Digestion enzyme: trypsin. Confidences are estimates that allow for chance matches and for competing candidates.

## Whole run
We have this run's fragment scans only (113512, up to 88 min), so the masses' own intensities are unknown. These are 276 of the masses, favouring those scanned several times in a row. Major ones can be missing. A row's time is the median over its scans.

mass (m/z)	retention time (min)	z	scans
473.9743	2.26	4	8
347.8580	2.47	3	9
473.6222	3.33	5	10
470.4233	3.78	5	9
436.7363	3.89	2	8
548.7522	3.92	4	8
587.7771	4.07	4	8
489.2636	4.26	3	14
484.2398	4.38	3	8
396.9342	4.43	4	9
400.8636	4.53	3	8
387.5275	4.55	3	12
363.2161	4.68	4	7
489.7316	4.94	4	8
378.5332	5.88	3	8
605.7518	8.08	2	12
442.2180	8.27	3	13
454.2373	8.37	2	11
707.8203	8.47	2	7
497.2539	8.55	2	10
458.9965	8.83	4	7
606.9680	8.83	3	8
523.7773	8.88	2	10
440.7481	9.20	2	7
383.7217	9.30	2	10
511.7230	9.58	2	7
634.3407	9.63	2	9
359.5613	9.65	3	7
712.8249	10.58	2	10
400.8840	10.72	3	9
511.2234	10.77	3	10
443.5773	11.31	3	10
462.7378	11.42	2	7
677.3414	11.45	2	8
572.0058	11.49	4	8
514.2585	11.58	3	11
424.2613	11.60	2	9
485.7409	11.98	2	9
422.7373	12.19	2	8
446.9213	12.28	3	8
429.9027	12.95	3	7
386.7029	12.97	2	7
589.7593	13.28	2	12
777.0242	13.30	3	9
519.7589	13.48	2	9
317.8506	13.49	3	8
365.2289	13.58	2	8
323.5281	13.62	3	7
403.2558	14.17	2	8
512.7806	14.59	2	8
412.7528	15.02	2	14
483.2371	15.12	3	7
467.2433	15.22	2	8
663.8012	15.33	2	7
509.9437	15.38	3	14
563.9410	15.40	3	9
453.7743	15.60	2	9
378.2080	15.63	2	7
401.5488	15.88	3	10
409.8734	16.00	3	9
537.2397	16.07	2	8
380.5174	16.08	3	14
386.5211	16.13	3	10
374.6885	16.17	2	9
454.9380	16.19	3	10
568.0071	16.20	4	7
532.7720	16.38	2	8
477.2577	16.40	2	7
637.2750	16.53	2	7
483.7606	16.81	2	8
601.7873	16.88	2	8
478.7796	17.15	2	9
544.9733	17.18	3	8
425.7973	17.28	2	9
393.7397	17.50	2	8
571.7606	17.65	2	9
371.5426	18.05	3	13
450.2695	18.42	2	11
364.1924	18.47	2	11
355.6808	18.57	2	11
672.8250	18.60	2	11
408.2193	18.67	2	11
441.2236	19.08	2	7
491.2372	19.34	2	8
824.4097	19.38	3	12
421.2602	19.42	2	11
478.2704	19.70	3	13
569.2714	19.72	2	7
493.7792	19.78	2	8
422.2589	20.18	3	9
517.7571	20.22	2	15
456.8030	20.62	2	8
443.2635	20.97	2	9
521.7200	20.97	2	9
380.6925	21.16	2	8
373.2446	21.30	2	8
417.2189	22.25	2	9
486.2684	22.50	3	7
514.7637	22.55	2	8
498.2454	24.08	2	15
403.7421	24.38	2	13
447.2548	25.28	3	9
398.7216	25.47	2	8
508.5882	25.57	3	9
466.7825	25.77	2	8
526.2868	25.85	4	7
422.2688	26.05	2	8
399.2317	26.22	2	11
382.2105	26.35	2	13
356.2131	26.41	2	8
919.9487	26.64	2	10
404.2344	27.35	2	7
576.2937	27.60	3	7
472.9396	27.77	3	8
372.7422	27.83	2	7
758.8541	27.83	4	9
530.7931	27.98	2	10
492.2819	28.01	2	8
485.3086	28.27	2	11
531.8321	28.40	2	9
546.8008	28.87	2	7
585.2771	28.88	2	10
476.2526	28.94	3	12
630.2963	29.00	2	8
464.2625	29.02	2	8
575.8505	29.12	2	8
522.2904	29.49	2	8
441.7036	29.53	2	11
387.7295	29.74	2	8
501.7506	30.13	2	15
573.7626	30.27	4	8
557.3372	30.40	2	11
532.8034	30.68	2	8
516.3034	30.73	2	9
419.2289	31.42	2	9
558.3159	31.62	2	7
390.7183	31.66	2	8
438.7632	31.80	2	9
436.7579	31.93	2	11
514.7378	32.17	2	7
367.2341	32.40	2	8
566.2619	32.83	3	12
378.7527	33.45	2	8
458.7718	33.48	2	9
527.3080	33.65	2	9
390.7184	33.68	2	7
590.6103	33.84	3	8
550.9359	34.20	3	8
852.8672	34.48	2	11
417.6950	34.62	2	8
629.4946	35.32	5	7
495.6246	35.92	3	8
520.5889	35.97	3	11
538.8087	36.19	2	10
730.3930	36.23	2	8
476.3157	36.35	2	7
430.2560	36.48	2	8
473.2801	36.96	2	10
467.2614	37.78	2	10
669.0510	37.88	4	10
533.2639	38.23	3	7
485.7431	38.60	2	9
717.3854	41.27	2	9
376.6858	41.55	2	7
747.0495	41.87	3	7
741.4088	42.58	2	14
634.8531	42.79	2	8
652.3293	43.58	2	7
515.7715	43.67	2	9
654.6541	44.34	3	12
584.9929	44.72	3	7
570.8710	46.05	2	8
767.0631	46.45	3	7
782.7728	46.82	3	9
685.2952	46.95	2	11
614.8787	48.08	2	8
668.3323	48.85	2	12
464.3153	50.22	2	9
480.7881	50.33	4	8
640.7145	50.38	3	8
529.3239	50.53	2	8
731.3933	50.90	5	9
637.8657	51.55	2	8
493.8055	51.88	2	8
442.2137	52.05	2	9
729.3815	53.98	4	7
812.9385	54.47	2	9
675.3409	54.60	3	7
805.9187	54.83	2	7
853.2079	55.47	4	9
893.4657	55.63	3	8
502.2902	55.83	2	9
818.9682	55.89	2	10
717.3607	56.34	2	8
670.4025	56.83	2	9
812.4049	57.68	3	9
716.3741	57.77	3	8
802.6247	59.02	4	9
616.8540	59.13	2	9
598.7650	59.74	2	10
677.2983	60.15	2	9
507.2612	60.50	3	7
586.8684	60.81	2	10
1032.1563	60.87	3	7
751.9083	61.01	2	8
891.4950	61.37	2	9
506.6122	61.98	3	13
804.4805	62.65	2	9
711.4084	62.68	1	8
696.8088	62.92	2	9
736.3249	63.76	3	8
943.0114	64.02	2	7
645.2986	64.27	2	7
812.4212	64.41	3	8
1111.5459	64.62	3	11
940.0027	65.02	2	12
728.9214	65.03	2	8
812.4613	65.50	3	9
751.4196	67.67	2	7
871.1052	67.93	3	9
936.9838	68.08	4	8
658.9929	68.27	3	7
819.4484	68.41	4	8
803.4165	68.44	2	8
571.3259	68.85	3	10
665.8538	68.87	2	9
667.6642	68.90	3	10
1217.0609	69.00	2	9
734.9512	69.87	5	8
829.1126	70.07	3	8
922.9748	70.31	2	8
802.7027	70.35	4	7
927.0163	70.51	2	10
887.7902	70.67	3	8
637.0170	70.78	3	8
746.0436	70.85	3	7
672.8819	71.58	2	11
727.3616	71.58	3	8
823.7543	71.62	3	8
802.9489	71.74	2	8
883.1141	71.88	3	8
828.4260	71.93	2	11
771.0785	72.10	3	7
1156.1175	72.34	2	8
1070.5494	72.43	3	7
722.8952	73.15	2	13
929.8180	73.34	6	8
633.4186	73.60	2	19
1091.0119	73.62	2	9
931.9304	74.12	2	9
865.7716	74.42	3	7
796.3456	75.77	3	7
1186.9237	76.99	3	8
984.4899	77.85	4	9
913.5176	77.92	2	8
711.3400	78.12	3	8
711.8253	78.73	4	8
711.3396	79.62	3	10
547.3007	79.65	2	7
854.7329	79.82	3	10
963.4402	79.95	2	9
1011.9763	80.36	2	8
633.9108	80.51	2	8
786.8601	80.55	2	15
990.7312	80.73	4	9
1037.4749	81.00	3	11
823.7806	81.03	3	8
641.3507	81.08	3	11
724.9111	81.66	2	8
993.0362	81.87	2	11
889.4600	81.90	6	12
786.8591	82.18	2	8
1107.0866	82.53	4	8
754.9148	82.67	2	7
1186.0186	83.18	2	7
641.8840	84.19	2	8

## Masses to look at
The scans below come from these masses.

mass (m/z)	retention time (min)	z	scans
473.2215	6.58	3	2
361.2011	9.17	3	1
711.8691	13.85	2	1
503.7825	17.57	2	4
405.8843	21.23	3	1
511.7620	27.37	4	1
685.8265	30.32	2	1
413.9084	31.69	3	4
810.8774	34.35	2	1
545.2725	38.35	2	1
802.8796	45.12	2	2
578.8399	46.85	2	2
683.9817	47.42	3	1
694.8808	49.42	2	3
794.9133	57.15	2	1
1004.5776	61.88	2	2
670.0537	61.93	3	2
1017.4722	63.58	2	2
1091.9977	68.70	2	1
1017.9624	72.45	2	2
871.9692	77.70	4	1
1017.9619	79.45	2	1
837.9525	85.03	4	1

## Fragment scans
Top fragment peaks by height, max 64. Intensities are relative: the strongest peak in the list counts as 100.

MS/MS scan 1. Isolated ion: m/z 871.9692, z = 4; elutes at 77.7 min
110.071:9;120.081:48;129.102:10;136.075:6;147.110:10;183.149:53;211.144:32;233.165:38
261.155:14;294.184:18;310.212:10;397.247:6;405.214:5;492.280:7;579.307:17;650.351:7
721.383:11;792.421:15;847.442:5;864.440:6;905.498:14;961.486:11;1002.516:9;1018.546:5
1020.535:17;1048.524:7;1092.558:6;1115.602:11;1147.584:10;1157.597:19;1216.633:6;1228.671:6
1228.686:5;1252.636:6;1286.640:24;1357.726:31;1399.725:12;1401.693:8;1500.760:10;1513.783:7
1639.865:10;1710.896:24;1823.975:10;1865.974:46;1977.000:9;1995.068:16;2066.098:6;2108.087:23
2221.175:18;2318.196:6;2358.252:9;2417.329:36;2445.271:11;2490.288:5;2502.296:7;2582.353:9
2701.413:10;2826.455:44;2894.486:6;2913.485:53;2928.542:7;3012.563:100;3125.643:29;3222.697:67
Match: FLPIVSPFHSHLLEPANALIEHDLAAAGVEFK at M+2 (0.99)
Fragment ions: imm H at 110.07; imm F at 120.08; y1-H2O at 129.10; int. LP-CO at 183.15; int. LP at 211.14; a2 at 233.17; b2 at 261.16; y2 at 294.18; int. PIV at 310.21; int. PIVS at 397.25; y3-H2O at 405.21; y5 at 579.31; y6 at 650.35; y7 at 721.38; y8 at 792.42; y9 at 905.50; y10-H2O at 1002.52; y10 at 1020.54; y11 at 1157.60; y12 at 1286.64; b12-H2O at 1357.73; y13 at 1399.73; y18 at 1865.97; y19-H2O at 1977.00; b19-H2O at 2066.10; y20 at 2108.09; y21 at 2221.18; y22 at 2358.25; y23 at 2445.27; y24 at 2582.35; y26 at 2826.46; y27 at 2913.49; y28 at 3012.56; y29 at 3125.64; y30 at 3222.70

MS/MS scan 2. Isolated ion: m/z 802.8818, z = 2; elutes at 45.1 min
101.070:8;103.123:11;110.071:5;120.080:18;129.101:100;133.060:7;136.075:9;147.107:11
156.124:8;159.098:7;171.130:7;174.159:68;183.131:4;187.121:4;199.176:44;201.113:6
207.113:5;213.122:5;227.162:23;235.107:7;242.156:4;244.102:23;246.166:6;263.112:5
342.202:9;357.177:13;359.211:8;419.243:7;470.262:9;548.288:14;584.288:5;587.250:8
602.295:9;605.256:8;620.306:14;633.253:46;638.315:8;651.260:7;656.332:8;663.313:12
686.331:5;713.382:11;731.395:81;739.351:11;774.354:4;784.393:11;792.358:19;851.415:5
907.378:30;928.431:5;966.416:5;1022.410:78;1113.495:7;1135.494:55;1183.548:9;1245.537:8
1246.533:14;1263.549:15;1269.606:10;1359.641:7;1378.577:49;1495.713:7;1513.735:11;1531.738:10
Match: LLDQLDDEDEMLR (0.90)
Fragment ions: imm Q at 101.07; b3 at 342.20; int. LDQ at 357.18; y3 at 419.24; b4 at 470.26; y4 at 548.29; y5 at 663.31; y6 at 792.36; y7 at 907.38; y8 at 1022.41; y9 at 1135.49; y10-H2O at 1245.54; y10-NH3 at 1246.53; y10 at 1263.55; y11 at 1378.58

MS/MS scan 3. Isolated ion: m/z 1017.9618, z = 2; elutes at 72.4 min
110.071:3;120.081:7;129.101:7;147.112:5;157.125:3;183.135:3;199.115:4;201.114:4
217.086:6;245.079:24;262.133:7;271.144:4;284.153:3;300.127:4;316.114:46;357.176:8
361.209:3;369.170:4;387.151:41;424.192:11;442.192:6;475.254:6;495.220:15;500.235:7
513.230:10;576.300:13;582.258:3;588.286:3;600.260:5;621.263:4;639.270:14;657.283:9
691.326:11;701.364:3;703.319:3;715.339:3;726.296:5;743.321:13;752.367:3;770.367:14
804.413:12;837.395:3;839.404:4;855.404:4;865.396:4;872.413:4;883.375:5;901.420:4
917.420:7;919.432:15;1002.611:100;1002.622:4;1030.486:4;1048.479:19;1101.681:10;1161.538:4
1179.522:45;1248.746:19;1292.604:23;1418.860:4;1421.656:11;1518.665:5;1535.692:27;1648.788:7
Match: N[+0.9840]EAAINEIMEDLDTNVDK (0.99)
Fragment ions: y1-H2O at 129.10; y1 at 147.11; b2 at 245.08; b3 at 316.11; int. INE at 357.18; y3 at 361.21; b4 at 387.15; y4 at 475.25; b5 at 500.24; y5 at 576.30; y6 at 691.33; b7-NH3 at 726.30; b7 at 743.32; y7 at 804.41; y8-H2O at 901.42; y8 at 919.43; y9 at 1048.48; y10 at 1179.52; y11 at 1292.60; y12 at 1421.66; y13-NH3 at 1518.67; y13 at 1535.69; y14 at 1648.79

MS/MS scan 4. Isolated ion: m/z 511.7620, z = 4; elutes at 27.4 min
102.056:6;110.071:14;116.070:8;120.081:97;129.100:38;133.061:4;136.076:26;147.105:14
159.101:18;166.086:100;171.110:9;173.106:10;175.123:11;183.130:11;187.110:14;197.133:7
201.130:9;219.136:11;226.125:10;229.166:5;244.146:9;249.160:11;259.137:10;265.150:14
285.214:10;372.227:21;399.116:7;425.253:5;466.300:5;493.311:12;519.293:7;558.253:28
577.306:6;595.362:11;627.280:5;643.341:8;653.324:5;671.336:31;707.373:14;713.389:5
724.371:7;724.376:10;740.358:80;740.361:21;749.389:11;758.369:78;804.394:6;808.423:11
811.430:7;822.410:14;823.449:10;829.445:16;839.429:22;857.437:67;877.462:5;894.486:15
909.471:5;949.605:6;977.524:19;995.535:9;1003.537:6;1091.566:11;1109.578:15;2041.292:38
Match: KPDVHFVATNIDSTFPQK (0.90)
Fragment ions: imm H at 110.07; imm F at 120.08; y3 at 372.23; y4 at 519.29; b5 at 577.31; y6 at 707.37; b6 at 724.38; y7-H2O at 804.39; y7 at 822.41; b7 at 823.45; b8-NH3 at 877.46; b8 at 894.49; b9-H2O at 977.52; b9 at 995.54; b10-H2O at 1091.57; b10 at 1109.58

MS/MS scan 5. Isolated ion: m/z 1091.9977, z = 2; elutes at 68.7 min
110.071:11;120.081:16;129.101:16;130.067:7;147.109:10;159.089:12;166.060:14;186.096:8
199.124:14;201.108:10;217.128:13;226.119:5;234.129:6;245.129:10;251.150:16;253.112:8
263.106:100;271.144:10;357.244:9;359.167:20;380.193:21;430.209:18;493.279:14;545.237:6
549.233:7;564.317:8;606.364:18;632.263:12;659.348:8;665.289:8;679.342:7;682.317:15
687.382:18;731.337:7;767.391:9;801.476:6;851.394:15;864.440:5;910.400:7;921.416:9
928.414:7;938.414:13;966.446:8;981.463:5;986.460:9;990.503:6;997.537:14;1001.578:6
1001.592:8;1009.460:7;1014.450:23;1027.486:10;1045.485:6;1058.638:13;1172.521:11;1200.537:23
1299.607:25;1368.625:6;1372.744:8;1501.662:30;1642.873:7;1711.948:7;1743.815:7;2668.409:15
Match: AELIHDGDYWVSDPFNASF (0.90)
Fragment ions: imm H at 110.07; imm F at 120.08; int. PFNA at 430.21; int. ELIH at 493.28; b5 at 564.32; y6-NH3 at 665.29; b6 at 679.34; y6 at 682.32; b8 at 851.39; b16-H2O++ at 921.42; a9 at 986.46; b18++ at 1009.46; b9 at 1014.45; b10 at 1200.54; b11 at 1299.61; b12-H2O at 1368.63; b13 at 1501.66

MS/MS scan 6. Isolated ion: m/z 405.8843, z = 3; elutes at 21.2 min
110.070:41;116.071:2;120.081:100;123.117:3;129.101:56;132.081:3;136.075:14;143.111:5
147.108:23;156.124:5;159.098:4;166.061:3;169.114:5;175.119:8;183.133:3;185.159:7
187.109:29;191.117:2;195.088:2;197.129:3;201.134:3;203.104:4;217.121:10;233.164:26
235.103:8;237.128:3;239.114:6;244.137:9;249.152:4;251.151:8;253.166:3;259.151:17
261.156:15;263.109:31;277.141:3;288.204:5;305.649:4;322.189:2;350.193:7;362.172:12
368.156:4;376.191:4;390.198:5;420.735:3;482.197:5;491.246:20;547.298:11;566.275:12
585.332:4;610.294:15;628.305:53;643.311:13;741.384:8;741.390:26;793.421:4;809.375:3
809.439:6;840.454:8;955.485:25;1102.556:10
Match: LFDVIHTENK (0.99)
Fragment ions: imm H at 110.07; imm F at 120.08; y1-H2O at 129.10; a2 at 233.16; int. HT at 239.11; int. IH at 251.15; b2 at 261.16; y5-H2O++ at 305.65; int. FDV at 362.17; int. HTE at 368.16; b3 at 376.19; y3 at 390.20; y7++ at 420.74; int. HTEN at 482.20; y4 at 491.25; y5-H2O at 610.29; y5 at 628.31; y6 at 741.39; y7 at 840.45; b8 at 955.49; y9 at 1102.56

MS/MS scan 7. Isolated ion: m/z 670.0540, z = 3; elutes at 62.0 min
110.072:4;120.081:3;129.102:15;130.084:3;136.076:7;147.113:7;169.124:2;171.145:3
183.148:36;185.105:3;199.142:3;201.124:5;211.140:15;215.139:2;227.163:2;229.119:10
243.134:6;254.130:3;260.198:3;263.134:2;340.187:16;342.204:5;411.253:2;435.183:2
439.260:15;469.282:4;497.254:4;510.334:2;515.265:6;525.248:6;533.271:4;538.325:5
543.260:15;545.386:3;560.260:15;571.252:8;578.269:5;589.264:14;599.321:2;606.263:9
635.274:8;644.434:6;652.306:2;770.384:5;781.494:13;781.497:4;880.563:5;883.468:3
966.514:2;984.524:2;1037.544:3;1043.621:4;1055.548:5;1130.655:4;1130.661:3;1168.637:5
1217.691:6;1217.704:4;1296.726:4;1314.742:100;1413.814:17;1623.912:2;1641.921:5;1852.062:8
Match: GVPIEVVPSSYVHVLTALK (0.99)
Fragment ions: imm H at 110.07; a2 at 129.10; y1-NH3 at 130.08; imm Y at 136.08; y1 at 147.11; int. VV at 199.14; int. EV-CO at 201.12; int. LT at 215.14; int. EV at 229.12; int. IE at 243.13; y2 at 260.20; int. PIE at 340.19; int. IEV at 342.20; int. PIEVV at 538.33; y6 at 644.43; y7 at 781.49; y8 at 880.56; y9 at 1043.62; y10 at 1130.66; y11 at 1217.69; y12-H2O at 1296.73; y12 at 1314.74; y13 at 1413.81; y15-H2O at 1623.91; y15 at 1641.92; y17 at 1852.06

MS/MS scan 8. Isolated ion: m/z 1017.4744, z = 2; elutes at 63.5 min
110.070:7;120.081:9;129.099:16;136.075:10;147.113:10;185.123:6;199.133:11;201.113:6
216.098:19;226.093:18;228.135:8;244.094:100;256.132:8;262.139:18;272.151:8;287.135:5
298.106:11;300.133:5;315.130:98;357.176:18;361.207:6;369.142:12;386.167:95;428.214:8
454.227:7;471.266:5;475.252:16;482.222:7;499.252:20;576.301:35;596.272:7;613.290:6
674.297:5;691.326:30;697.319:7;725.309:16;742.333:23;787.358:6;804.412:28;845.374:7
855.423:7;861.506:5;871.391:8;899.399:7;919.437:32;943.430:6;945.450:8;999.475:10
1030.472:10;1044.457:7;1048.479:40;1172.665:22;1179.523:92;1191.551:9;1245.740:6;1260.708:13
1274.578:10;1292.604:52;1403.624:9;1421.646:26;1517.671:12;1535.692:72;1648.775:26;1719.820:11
Compared with scan 3, this peptide measures about 0.97 Da lighter. Recurring here: scan 3's y7, y8, y9, y10, y11, y12, y13 and y14. Shifted by that mass: that scan's b3 to 315.13, b4 to 386.17, b5 to 499.25, b7 to 742.33.
Match: NEAAINEIMEDLDTNVDK (0.99)
Fragment ions: y1 at 147.11; a2 at 216.10; int. IN at 228.14; b2 at 244.09; y2 at 262.14; a3 at 287.14; b3-NH3 at 298.11; b3 at 315.13; int. INE at 357.18; y3 at 361.21; b4-NH3 at 369.14; b4 at 386.17; int. AINE at 428.21; y4 at 475.25; b5-NH3 at 482.22; b5 at 499.25; y5 at 576.30; b6-NH3 at 596.27; b6 at 613.29; y6-NH3 at 674.30; y6 at 691.33; b7-NH3 at 725.31; b7 at 742.33; y7 at 804.41; b8 at 855.42; y8 at 919.44; y9-H2O at 1030.47; y9 at 1048.48; y10 at 1179.52; y11 at 1292.60; y12-H2O at 1403.62; y12 at 1421.65; y13-H2O at 1517.67; y13 at 1535.69; y14 at 1648.78; y15 at 1719.82

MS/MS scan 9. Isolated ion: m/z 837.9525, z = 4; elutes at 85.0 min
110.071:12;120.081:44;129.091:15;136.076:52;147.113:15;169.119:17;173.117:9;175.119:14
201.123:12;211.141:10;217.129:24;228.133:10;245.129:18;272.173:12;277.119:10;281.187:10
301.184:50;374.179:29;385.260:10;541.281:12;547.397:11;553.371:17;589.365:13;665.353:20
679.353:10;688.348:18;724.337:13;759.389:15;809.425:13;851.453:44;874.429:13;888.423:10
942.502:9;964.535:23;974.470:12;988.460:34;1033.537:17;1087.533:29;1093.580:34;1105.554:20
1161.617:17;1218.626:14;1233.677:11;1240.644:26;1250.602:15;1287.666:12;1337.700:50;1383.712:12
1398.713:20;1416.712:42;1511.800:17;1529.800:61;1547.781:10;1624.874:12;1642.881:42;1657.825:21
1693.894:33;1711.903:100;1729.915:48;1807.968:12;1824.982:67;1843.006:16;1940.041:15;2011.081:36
Match: EQTSIHLVELHELLSLPAPFELSVFELEK at M+1 (0.99)
Fragment ions: imm H at 110.07; imm F at 120.08; y1 at 147.11; int. SI at 201.12; int. PF at 245.13; int. FE at 277.12; y5 at 665.35; b7 at 809.43; y7 at 851.45; y8 at 964.54; y9 at 1093.58; y10 at 1240.64; b11 at 1287.67; y11 at 1337.70; b12-H2O at 1398.71; b12 at 1416.71; b13-H2O at 1511.80; b13 at 1529.80; b14-H2O at 1624.87; b14 at 1642.88; b15-H2O at 1711.90; b15 at 1729.92; b16-H2O at 1824.98; b16 at 1843.01; b17 at 1940.04; b18 at 2011.08

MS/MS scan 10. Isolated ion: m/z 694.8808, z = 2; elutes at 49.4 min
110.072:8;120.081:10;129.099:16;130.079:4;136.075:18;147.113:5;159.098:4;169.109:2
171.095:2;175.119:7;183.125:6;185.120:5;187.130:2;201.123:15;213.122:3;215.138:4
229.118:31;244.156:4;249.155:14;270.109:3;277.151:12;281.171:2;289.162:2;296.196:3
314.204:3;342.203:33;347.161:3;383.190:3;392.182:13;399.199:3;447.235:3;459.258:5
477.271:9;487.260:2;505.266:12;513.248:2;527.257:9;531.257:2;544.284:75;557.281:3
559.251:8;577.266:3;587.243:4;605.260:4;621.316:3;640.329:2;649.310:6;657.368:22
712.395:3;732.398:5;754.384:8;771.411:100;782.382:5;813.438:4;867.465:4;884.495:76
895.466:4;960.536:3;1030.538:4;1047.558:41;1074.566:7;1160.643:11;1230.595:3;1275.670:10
Match: IDLYINLPSANR (0.99)
Fragment ions: imm Y at 136.08; y1 at 175.12; a2 at 201.12; b2 at 229.12; y2 at 289.16; a3 at 314.20; b3 at 342.20; int. DLY at 392.18; y4 at 447.24; a4 at 477.27; b4-H2O at 487.26; b4 at 505.27; y5-NH3 at 527.26; y5 at 544.28; y6 at 657.37; b6 at 732.40; y7-NH3 at 754.38; y7 at 771.41; y8-NH3 at 867.47; y8 at 884.50; y9-NH3 at 1030.54; y9 at 1047.56; y10 at 1160.64; y11 at 1275.67

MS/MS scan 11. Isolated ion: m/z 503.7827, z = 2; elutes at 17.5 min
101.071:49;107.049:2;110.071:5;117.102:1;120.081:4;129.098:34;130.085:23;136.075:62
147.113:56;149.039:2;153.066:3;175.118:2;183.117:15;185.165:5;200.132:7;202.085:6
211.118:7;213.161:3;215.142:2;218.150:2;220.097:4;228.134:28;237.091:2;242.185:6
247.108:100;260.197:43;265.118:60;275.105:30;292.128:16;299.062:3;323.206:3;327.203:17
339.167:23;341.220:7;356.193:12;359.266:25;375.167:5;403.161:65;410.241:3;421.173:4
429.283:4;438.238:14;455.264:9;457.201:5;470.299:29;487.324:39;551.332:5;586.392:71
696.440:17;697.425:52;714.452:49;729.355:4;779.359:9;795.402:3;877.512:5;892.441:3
Match: EYQVQVLK (0.99)
Fragment ions: imm Q at 101.07; y1-NH3 at 130.09; imm Y at 136.08; y1 at 147.11; int. VL-CO at 185.17; int. VL at 213.16; int. QV at 228.13; y2-H2O at 242.19; y2 at 260.20; a2 at 265.12; b2-H2O at 275.11; int. YQ at 292.13; int. VQV at 327.20; int. QVL at 341.22; int. QVQ at 356.19; y3 at 359.27; b3-H2O at 403.16; b3 at 421.17; int. QVQV at 455.26; y4-NH3 at 470.30; y4 at 487.32; y5 at 586.39; y6-NH3 at 697.43; y6 at 714.45; b6-H2O at 729.36; y7 at 877.51

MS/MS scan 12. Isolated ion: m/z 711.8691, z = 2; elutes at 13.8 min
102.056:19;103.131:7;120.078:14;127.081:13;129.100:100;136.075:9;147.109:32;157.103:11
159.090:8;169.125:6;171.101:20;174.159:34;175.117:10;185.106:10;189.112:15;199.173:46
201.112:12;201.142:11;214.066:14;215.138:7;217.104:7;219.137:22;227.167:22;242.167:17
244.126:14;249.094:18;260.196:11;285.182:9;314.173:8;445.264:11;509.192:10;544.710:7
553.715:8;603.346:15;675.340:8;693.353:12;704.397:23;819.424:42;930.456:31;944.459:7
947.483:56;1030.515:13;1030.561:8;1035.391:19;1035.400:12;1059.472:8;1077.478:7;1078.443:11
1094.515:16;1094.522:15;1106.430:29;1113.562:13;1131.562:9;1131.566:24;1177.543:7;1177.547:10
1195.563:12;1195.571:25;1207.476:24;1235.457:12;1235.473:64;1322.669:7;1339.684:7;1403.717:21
Match: LLTM[+15.9949]QDTSANALK at M+1 (0.99)
Fragment ions: y2 at 260.20; y6 at 603.35; y7 at 704.40; y8 at 819.42; y9-NH3 at 930.46; y9 at 947.48; y10-CH4SO at 1030.52; y10-NH3 at 1077.48; y10 at 1094.52; y11-CH4SO at 1131.57; y11-H2O at 1177.55; y11 at 1195.56

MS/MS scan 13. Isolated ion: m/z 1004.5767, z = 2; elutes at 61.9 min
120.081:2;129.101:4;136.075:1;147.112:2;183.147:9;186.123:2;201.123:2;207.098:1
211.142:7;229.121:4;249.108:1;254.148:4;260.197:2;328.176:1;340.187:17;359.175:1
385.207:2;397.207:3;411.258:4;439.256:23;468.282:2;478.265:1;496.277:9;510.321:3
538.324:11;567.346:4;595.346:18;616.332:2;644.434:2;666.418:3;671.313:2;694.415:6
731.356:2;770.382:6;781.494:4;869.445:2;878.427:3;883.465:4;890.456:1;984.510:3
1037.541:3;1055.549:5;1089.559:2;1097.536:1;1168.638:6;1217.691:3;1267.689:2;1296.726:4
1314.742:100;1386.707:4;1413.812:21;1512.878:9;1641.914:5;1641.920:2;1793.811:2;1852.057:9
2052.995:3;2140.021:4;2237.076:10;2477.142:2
The same neutral mass as scan 7, at another charge and at about the same time. Shared peaks include scan 7's y2, y6, y7, y11, y12, y13, y15 and y17.
Match: GVPIEVVPSSYVHVLTALK (0.99)
Fragment ions: a2 at 129.10; imm Y at 136.08; y1 at 147.11; int. EV-CO at 201.12; int. PI at 211.14; int. EV at 229.12; b3 at 254.15; y2 at 260.20; int. PIE at 340.19; int. VPIE at 439.26; a5 at 468.28; b5-H2O at 478.27; b5 at 496.28; int. PIEVV at 538.32; a6 at 567.35; b6 at 595.35; y6 at 644.43; a7 at 666.42; int. PSSYVH at 671.31; b7 at 694.42; y7 at 781.49; y11 at 1217.69; y12-H2O at 1296.73; y12 at 1314.74; y13 at 1413.81; y14 at 1512.88; y15 at 1641.92; y17 at 1852.06

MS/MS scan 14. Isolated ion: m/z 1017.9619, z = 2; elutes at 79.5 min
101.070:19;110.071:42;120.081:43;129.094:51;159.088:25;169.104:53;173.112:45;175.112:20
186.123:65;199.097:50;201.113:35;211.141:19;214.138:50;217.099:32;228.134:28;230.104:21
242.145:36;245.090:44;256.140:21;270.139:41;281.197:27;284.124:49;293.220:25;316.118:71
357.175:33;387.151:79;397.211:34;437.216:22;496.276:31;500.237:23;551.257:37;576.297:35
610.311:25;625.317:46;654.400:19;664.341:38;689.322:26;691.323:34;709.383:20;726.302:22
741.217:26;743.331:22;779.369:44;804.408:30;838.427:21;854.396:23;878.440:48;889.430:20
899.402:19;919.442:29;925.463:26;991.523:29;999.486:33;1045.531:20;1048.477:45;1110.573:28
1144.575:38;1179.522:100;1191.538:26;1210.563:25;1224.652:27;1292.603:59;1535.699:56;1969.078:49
The same precursor as scan 3, but 7 min later. Recurring here: that scan's y5, y6, y7, y8, y9, y10, y11 and y13.
Match: N[+0.9840]EAAINEIMEDLDTNVDK (0.98)
Fragment ions: b3 at 316.12; int. INE at 357.18; b4 at 387.15; b5 at 500.24; y5 at 576.30; y6 at 691.32; b7-NH3 at 726.30; b7 at 743.33; y7 at 804.41; y8 at 919.44; y9 at 1048.48; y10 at 1179.52; y11 at 1292.60; y13 at 1535.70

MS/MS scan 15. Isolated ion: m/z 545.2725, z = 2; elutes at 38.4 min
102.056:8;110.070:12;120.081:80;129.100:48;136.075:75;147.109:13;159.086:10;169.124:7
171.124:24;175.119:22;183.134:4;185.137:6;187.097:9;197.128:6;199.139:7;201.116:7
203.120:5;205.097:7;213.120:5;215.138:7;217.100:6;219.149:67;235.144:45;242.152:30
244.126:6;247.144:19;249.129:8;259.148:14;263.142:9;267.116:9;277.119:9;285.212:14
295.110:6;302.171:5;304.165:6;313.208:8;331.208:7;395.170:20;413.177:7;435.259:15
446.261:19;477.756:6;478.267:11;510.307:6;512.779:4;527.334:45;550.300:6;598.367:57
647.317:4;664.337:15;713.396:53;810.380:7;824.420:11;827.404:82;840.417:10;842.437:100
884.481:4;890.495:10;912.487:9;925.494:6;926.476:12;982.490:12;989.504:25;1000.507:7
Match: YVYNDIFR (0.99)
Fragment ions: imm F at 120.08; imm Y at 136.08; y1 at 175.12; a2 at 235.14; b2 at 263.14; y4 at 550.30; y5-NH3 at 647.32; y5 at 664.34; y6-NH3 at 810.38; y6 at 827.40; y7 at 926.48

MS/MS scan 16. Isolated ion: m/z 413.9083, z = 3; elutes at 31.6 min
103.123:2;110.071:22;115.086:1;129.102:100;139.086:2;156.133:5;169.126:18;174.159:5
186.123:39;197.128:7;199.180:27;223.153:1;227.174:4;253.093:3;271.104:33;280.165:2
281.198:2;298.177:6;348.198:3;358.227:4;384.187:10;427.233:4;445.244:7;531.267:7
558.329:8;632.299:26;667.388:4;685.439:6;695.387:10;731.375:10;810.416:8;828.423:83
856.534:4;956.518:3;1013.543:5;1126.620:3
Match: LLGKPVTFLHD (0.99)
Fragment ions: imm H at 110.07; int. GK at 186.12; int. PV at 197.13; a2 at 199.18; b2 at 227.17; y2-H2O at 253.09; y2 at 271.10; int. PVT-H2O at 280.17; int. PVT at 298.18; y3 at 384.19; int. PVTF at 445.24; int. PVTFL at 558.33; y5 at 632.30; int. PVTFLH at 695.39; y6 at 731.38; y7-H2O at 810.42; y7 at 828.42; b8 at 856.53; y8 at 956.52; y9 at 1013.54; y10 at 1126.62

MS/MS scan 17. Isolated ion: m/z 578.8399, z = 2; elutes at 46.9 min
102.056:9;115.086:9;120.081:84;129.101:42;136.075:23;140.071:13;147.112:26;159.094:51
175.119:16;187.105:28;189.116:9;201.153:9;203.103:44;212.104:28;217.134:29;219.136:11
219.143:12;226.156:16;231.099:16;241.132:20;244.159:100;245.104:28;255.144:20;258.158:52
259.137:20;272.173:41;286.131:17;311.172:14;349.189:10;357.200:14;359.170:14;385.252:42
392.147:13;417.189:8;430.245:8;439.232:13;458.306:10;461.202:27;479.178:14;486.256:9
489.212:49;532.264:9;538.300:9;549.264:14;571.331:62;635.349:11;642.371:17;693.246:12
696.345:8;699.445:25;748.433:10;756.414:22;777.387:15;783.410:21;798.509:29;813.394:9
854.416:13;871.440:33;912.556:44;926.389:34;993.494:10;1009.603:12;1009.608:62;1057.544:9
Match: FPNVQITLPK (0.99)
Fragment ions: imm F at 120.08; y1-H2O at 129.10; y1 at 147.11; a2 at 217.13; y2-H2O at 226.16; b3 at 359.17; y4 at 458.31; y6 at 699.45; b7-NH3 at 783.41; y7 at 798.51; y8 at 912.56; y9 at 1009.60

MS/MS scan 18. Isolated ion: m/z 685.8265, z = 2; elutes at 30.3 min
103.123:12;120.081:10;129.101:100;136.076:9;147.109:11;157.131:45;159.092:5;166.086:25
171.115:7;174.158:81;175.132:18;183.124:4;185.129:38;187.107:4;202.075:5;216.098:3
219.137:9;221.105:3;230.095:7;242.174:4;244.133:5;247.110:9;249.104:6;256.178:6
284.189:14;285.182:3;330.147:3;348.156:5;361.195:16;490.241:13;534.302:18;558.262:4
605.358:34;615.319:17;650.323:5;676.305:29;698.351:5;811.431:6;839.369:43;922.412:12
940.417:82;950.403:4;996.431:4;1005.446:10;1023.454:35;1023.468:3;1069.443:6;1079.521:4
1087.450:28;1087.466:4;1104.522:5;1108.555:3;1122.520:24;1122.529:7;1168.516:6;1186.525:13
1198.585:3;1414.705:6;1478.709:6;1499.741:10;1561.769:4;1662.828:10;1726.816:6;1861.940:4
Match: AIVM[+15.9949]TYADEWR (0.99)
Fragment ions: imm Y at 136.08; imm W at 159.09; b2 at 185.13; y5-NH3++ at 330.15; int. VM[+15.9949]T at 348.16; y2 at 361.20; y3 at 490.24; y5 at 676.31; y6 at 839.37; y7-H2O at 922.41; y7 at 940.42; y8-CH4SO at 1023.45; y8-H2O at 1069.44; y8 at 1087.45; y9-CH4SO at 1122.52; y9-H2O at 1168.52; y9 at 1186.53

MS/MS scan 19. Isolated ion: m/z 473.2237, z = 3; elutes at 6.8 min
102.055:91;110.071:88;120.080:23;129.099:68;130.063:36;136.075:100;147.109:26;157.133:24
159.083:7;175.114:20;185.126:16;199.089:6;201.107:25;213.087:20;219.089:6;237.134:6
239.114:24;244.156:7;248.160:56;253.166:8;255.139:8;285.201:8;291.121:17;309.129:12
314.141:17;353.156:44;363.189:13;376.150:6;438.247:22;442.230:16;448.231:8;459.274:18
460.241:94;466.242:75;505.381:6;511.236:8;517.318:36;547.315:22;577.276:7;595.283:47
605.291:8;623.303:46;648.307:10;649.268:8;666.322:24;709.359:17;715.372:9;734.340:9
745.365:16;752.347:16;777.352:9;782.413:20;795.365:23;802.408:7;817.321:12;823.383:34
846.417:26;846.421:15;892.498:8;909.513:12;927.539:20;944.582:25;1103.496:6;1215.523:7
Match: HTNLEAEYPDTK (0.99)
Fragment ions: imm E at 102.06; imm H at 110.07; imm Y at 136.08; int. PD at 213.09; b2 at 239.11; y2 at 248.16; b3 at 353.16; y3 at 363.19; int. YPD at 376.15; a4 at 438.25; y4-H2O at 442.23; b4-H2O at 448.23; y4 at 460.24; b4 at 466.24; b5-H2O at 577.28; b5 at 595.28; y5-H2O at 605.29; y5 at 623.30; b6-H2O at 648.31; b6 at 666.32; y6-H2O at 734.34; y6 at 752.35; b7-H2O at 777.35; b7 at 795.37; y7 at 823.38

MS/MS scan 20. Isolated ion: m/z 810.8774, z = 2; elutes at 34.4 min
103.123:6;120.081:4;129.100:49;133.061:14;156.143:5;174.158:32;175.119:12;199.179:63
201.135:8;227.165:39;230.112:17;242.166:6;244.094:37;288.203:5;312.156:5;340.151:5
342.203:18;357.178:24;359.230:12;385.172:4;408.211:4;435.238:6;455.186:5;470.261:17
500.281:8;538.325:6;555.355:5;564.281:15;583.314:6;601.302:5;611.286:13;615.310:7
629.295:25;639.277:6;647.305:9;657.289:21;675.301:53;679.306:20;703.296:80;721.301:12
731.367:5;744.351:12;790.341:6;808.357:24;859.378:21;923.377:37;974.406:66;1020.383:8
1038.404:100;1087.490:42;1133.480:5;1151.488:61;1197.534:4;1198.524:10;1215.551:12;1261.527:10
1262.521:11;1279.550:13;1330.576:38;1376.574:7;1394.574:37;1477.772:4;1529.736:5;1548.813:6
Relative to scan 2, this peptide measures about 15.99 Da heavier. Shared peaks include that scan's b3 and b4. Shifted by that mass: that scan's y3 to 435.24, y4 to 564.28, y5 to 679.31, y6 to 808.36, y7 to 923.38.
Match: LLDQLDDEDEM[+15.9949]LR (0.99)
Fragment ions: y1 at 175.12; a2 at 199.18; y2 at 288.20; b3 at 342.20; int. LDQ at 357.18; y3 at 435.24; b4 at 470.26; y4-CH4SO at 500.28; y4 at 564.28; y5-CH4SO at 615.31; y5 at 679.31; y6-CH4SO at 744.35; y6-H2O at 790.34; y6 at 808.36; y7-CH4SO at 859.38; y7 at 923.38; y8-CH4SO at 974.41; y8 at 1038.40; y9-CH4SO at 1087.49; y9-H2O at 1133.48; y9 at 1151.49; y10-CH4SO at 1215.55; y10-H2O at 1261.53; y10-NH3 at 1262.52; y10 at 1279.55; y11-CH4SO at 1330.58; y11-H2O at 1376.57; y11 at 1394.57

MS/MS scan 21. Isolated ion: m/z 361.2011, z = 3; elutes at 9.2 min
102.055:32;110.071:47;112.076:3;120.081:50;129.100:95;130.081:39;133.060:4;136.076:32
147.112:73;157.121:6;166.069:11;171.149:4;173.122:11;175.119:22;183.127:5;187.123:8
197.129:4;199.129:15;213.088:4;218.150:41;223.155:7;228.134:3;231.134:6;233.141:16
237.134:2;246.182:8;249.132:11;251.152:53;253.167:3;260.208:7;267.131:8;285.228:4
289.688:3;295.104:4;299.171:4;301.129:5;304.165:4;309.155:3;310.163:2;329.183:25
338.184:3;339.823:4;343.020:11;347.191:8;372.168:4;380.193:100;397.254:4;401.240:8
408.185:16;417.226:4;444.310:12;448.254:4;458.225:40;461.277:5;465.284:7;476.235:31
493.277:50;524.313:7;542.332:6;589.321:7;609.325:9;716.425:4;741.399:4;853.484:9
Match: LHELLEEAK (0.99)
Fragment ions: imm E at 102.06; imm H at 110.07; y1 at 147.11; y2 at 218.15; a2 at 223.16; b2-H2O at 233.14; b2 at 251.15; y3-H2O at 329.18; y3 at 347.19; b3 at 380.19; y4-H2O at 458.23; a4 at 465.28; y4 at 476.24; b4 at 493.28; y5 at 589.32

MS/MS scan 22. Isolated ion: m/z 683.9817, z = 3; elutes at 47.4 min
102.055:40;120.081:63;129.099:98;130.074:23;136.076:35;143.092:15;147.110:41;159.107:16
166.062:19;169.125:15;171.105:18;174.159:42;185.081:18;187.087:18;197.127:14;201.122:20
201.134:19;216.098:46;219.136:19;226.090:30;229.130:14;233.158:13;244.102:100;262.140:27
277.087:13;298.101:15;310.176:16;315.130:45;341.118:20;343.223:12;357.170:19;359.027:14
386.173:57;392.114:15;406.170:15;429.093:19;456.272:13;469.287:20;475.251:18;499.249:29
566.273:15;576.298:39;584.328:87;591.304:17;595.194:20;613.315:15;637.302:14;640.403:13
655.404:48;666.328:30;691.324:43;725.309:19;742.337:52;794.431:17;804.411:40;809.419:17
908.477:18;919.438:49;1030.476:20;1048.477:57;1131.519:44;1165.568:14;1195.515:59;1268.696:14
Relative to scan 8, the neutral mass is about 15.99 Da heavier. Recurring here: scan 8's y1, y2, y4, y5, y6, y7, y8 and y9. Shifted by that mass: scan 8's y10 to 1195.52.
Match: NEAAINEIM[+15.9949]EDLDTNVDK (0.99)
Fragment ions: imm E at 102.06; y1 at 147.11; a2 at 216.10; y2 at 262.14; b3-NH3 at 298.10; b3 at 315.13; int. M[+15.9949]ED at 392.11; y4 at 475.25; b5 at 499.25; y5 at 576.30; y6 at 691.32; b7-NH3 at 725.31; b7 at 742.34; y7 at 804.41; y8 at 919.44; y9-H2O at 1030.48; y9 at 1048.48; y10-CH4SO at 1131.52; y10 at 1195.52

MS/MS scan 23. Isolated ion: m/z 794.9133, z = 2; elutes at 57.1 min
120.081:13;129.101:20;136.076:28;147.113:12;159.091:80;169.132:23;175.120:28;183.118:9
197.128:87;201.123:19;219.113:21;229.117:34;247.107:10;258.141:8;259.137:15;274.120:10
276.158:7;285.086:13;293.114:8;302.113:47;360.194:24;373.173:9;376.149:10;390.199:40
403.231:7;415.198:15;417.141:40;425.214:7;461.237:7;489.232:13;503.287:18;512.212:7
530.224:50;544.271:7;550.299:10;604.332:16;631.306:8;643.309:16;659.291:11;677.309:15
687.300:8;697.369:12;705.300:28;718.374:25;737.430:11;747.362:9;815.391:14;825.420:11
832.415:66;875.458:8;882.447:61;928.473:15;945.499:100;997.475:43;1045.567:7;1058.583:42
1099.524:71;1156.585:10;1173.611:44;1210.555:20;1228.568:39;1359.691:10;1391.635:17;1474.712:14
Match: IDWDILNNTINEK at M+1 (0.90)
Fragment ions: y1-H2O at 129.10; y1 at 147.11; imm W at 159.09; a2 at 201.12; b2 at 229.12; int. DW-CO at 274.12; y2 at 276.16; int. DW at 302.11; y3-NH3 at 373.17; y3 at 390.20; b3 at 415.20; int. DWD at 417.14; y4 at 503.29; b4-H2O at 512.21; b4 at 530.22; y5 at 604.33; b5 at 643.31; y6 at 718.37; y7-NH3 at 815.39; y7 at 832.42; y8-NH3 at 928.47; y8 at 945.50; y9 at 1058.58; y10-NH3 at 1156.59; y10 at 1173.61; y11 at 1359.69; y12 at 1474.71

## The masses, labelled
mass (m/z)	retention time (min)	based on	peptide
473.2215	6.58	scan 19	HTNLEAEYPDTK
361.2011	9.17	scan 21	LHELLEEAK
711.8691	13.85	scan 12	LLTM[+15.9949]QDTSANALK at M+1
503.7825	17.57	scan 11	EYQVQVLK
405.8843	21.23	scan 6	LFDVIHTENK
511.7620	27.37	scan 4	KPDVHFVATNIDSTFPQK
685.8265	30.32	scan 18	AIVM[+15.9949]TYADEWR
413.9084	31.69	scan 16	LLGKPVTFLHD
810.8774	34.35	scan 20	LLDQLDDEDEM[+15.9949]LR
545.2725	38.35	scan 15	YVYNDIFR
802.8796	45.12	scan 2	LLDQLDDEDEMLR
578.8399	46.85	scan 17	FPNVQITLPK
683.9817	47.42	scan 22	NEAAINEIM[+15.9949]EDLDTNVDK
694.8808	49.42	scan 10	IDLYINLPSANR
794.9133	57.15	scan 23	IDWDILNNTINEK at M+1
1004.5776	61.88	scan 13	GVPIEVVPSSYVHVLTALK
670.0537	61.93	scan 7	GVPIEVVPSSYVHVLTALK
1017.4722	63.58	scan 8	NEAAINEIMEDLDTNVDK
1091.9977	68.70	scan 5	AELIHDGDYWVSDPFNASF
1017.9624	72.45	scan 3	N[+0.9840]EAAINEIMEDLDTNVDK
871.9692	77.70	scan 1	FLPIVSPFHSHLLEPANALIEHDLAAAGVEFK at M+2
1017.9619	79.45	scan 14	N[+0.9840]EAAINEIMEDLDTNVDK
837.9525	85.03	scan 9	EQTSIHLVELHELLSLPAPFELSVFELEK at M+1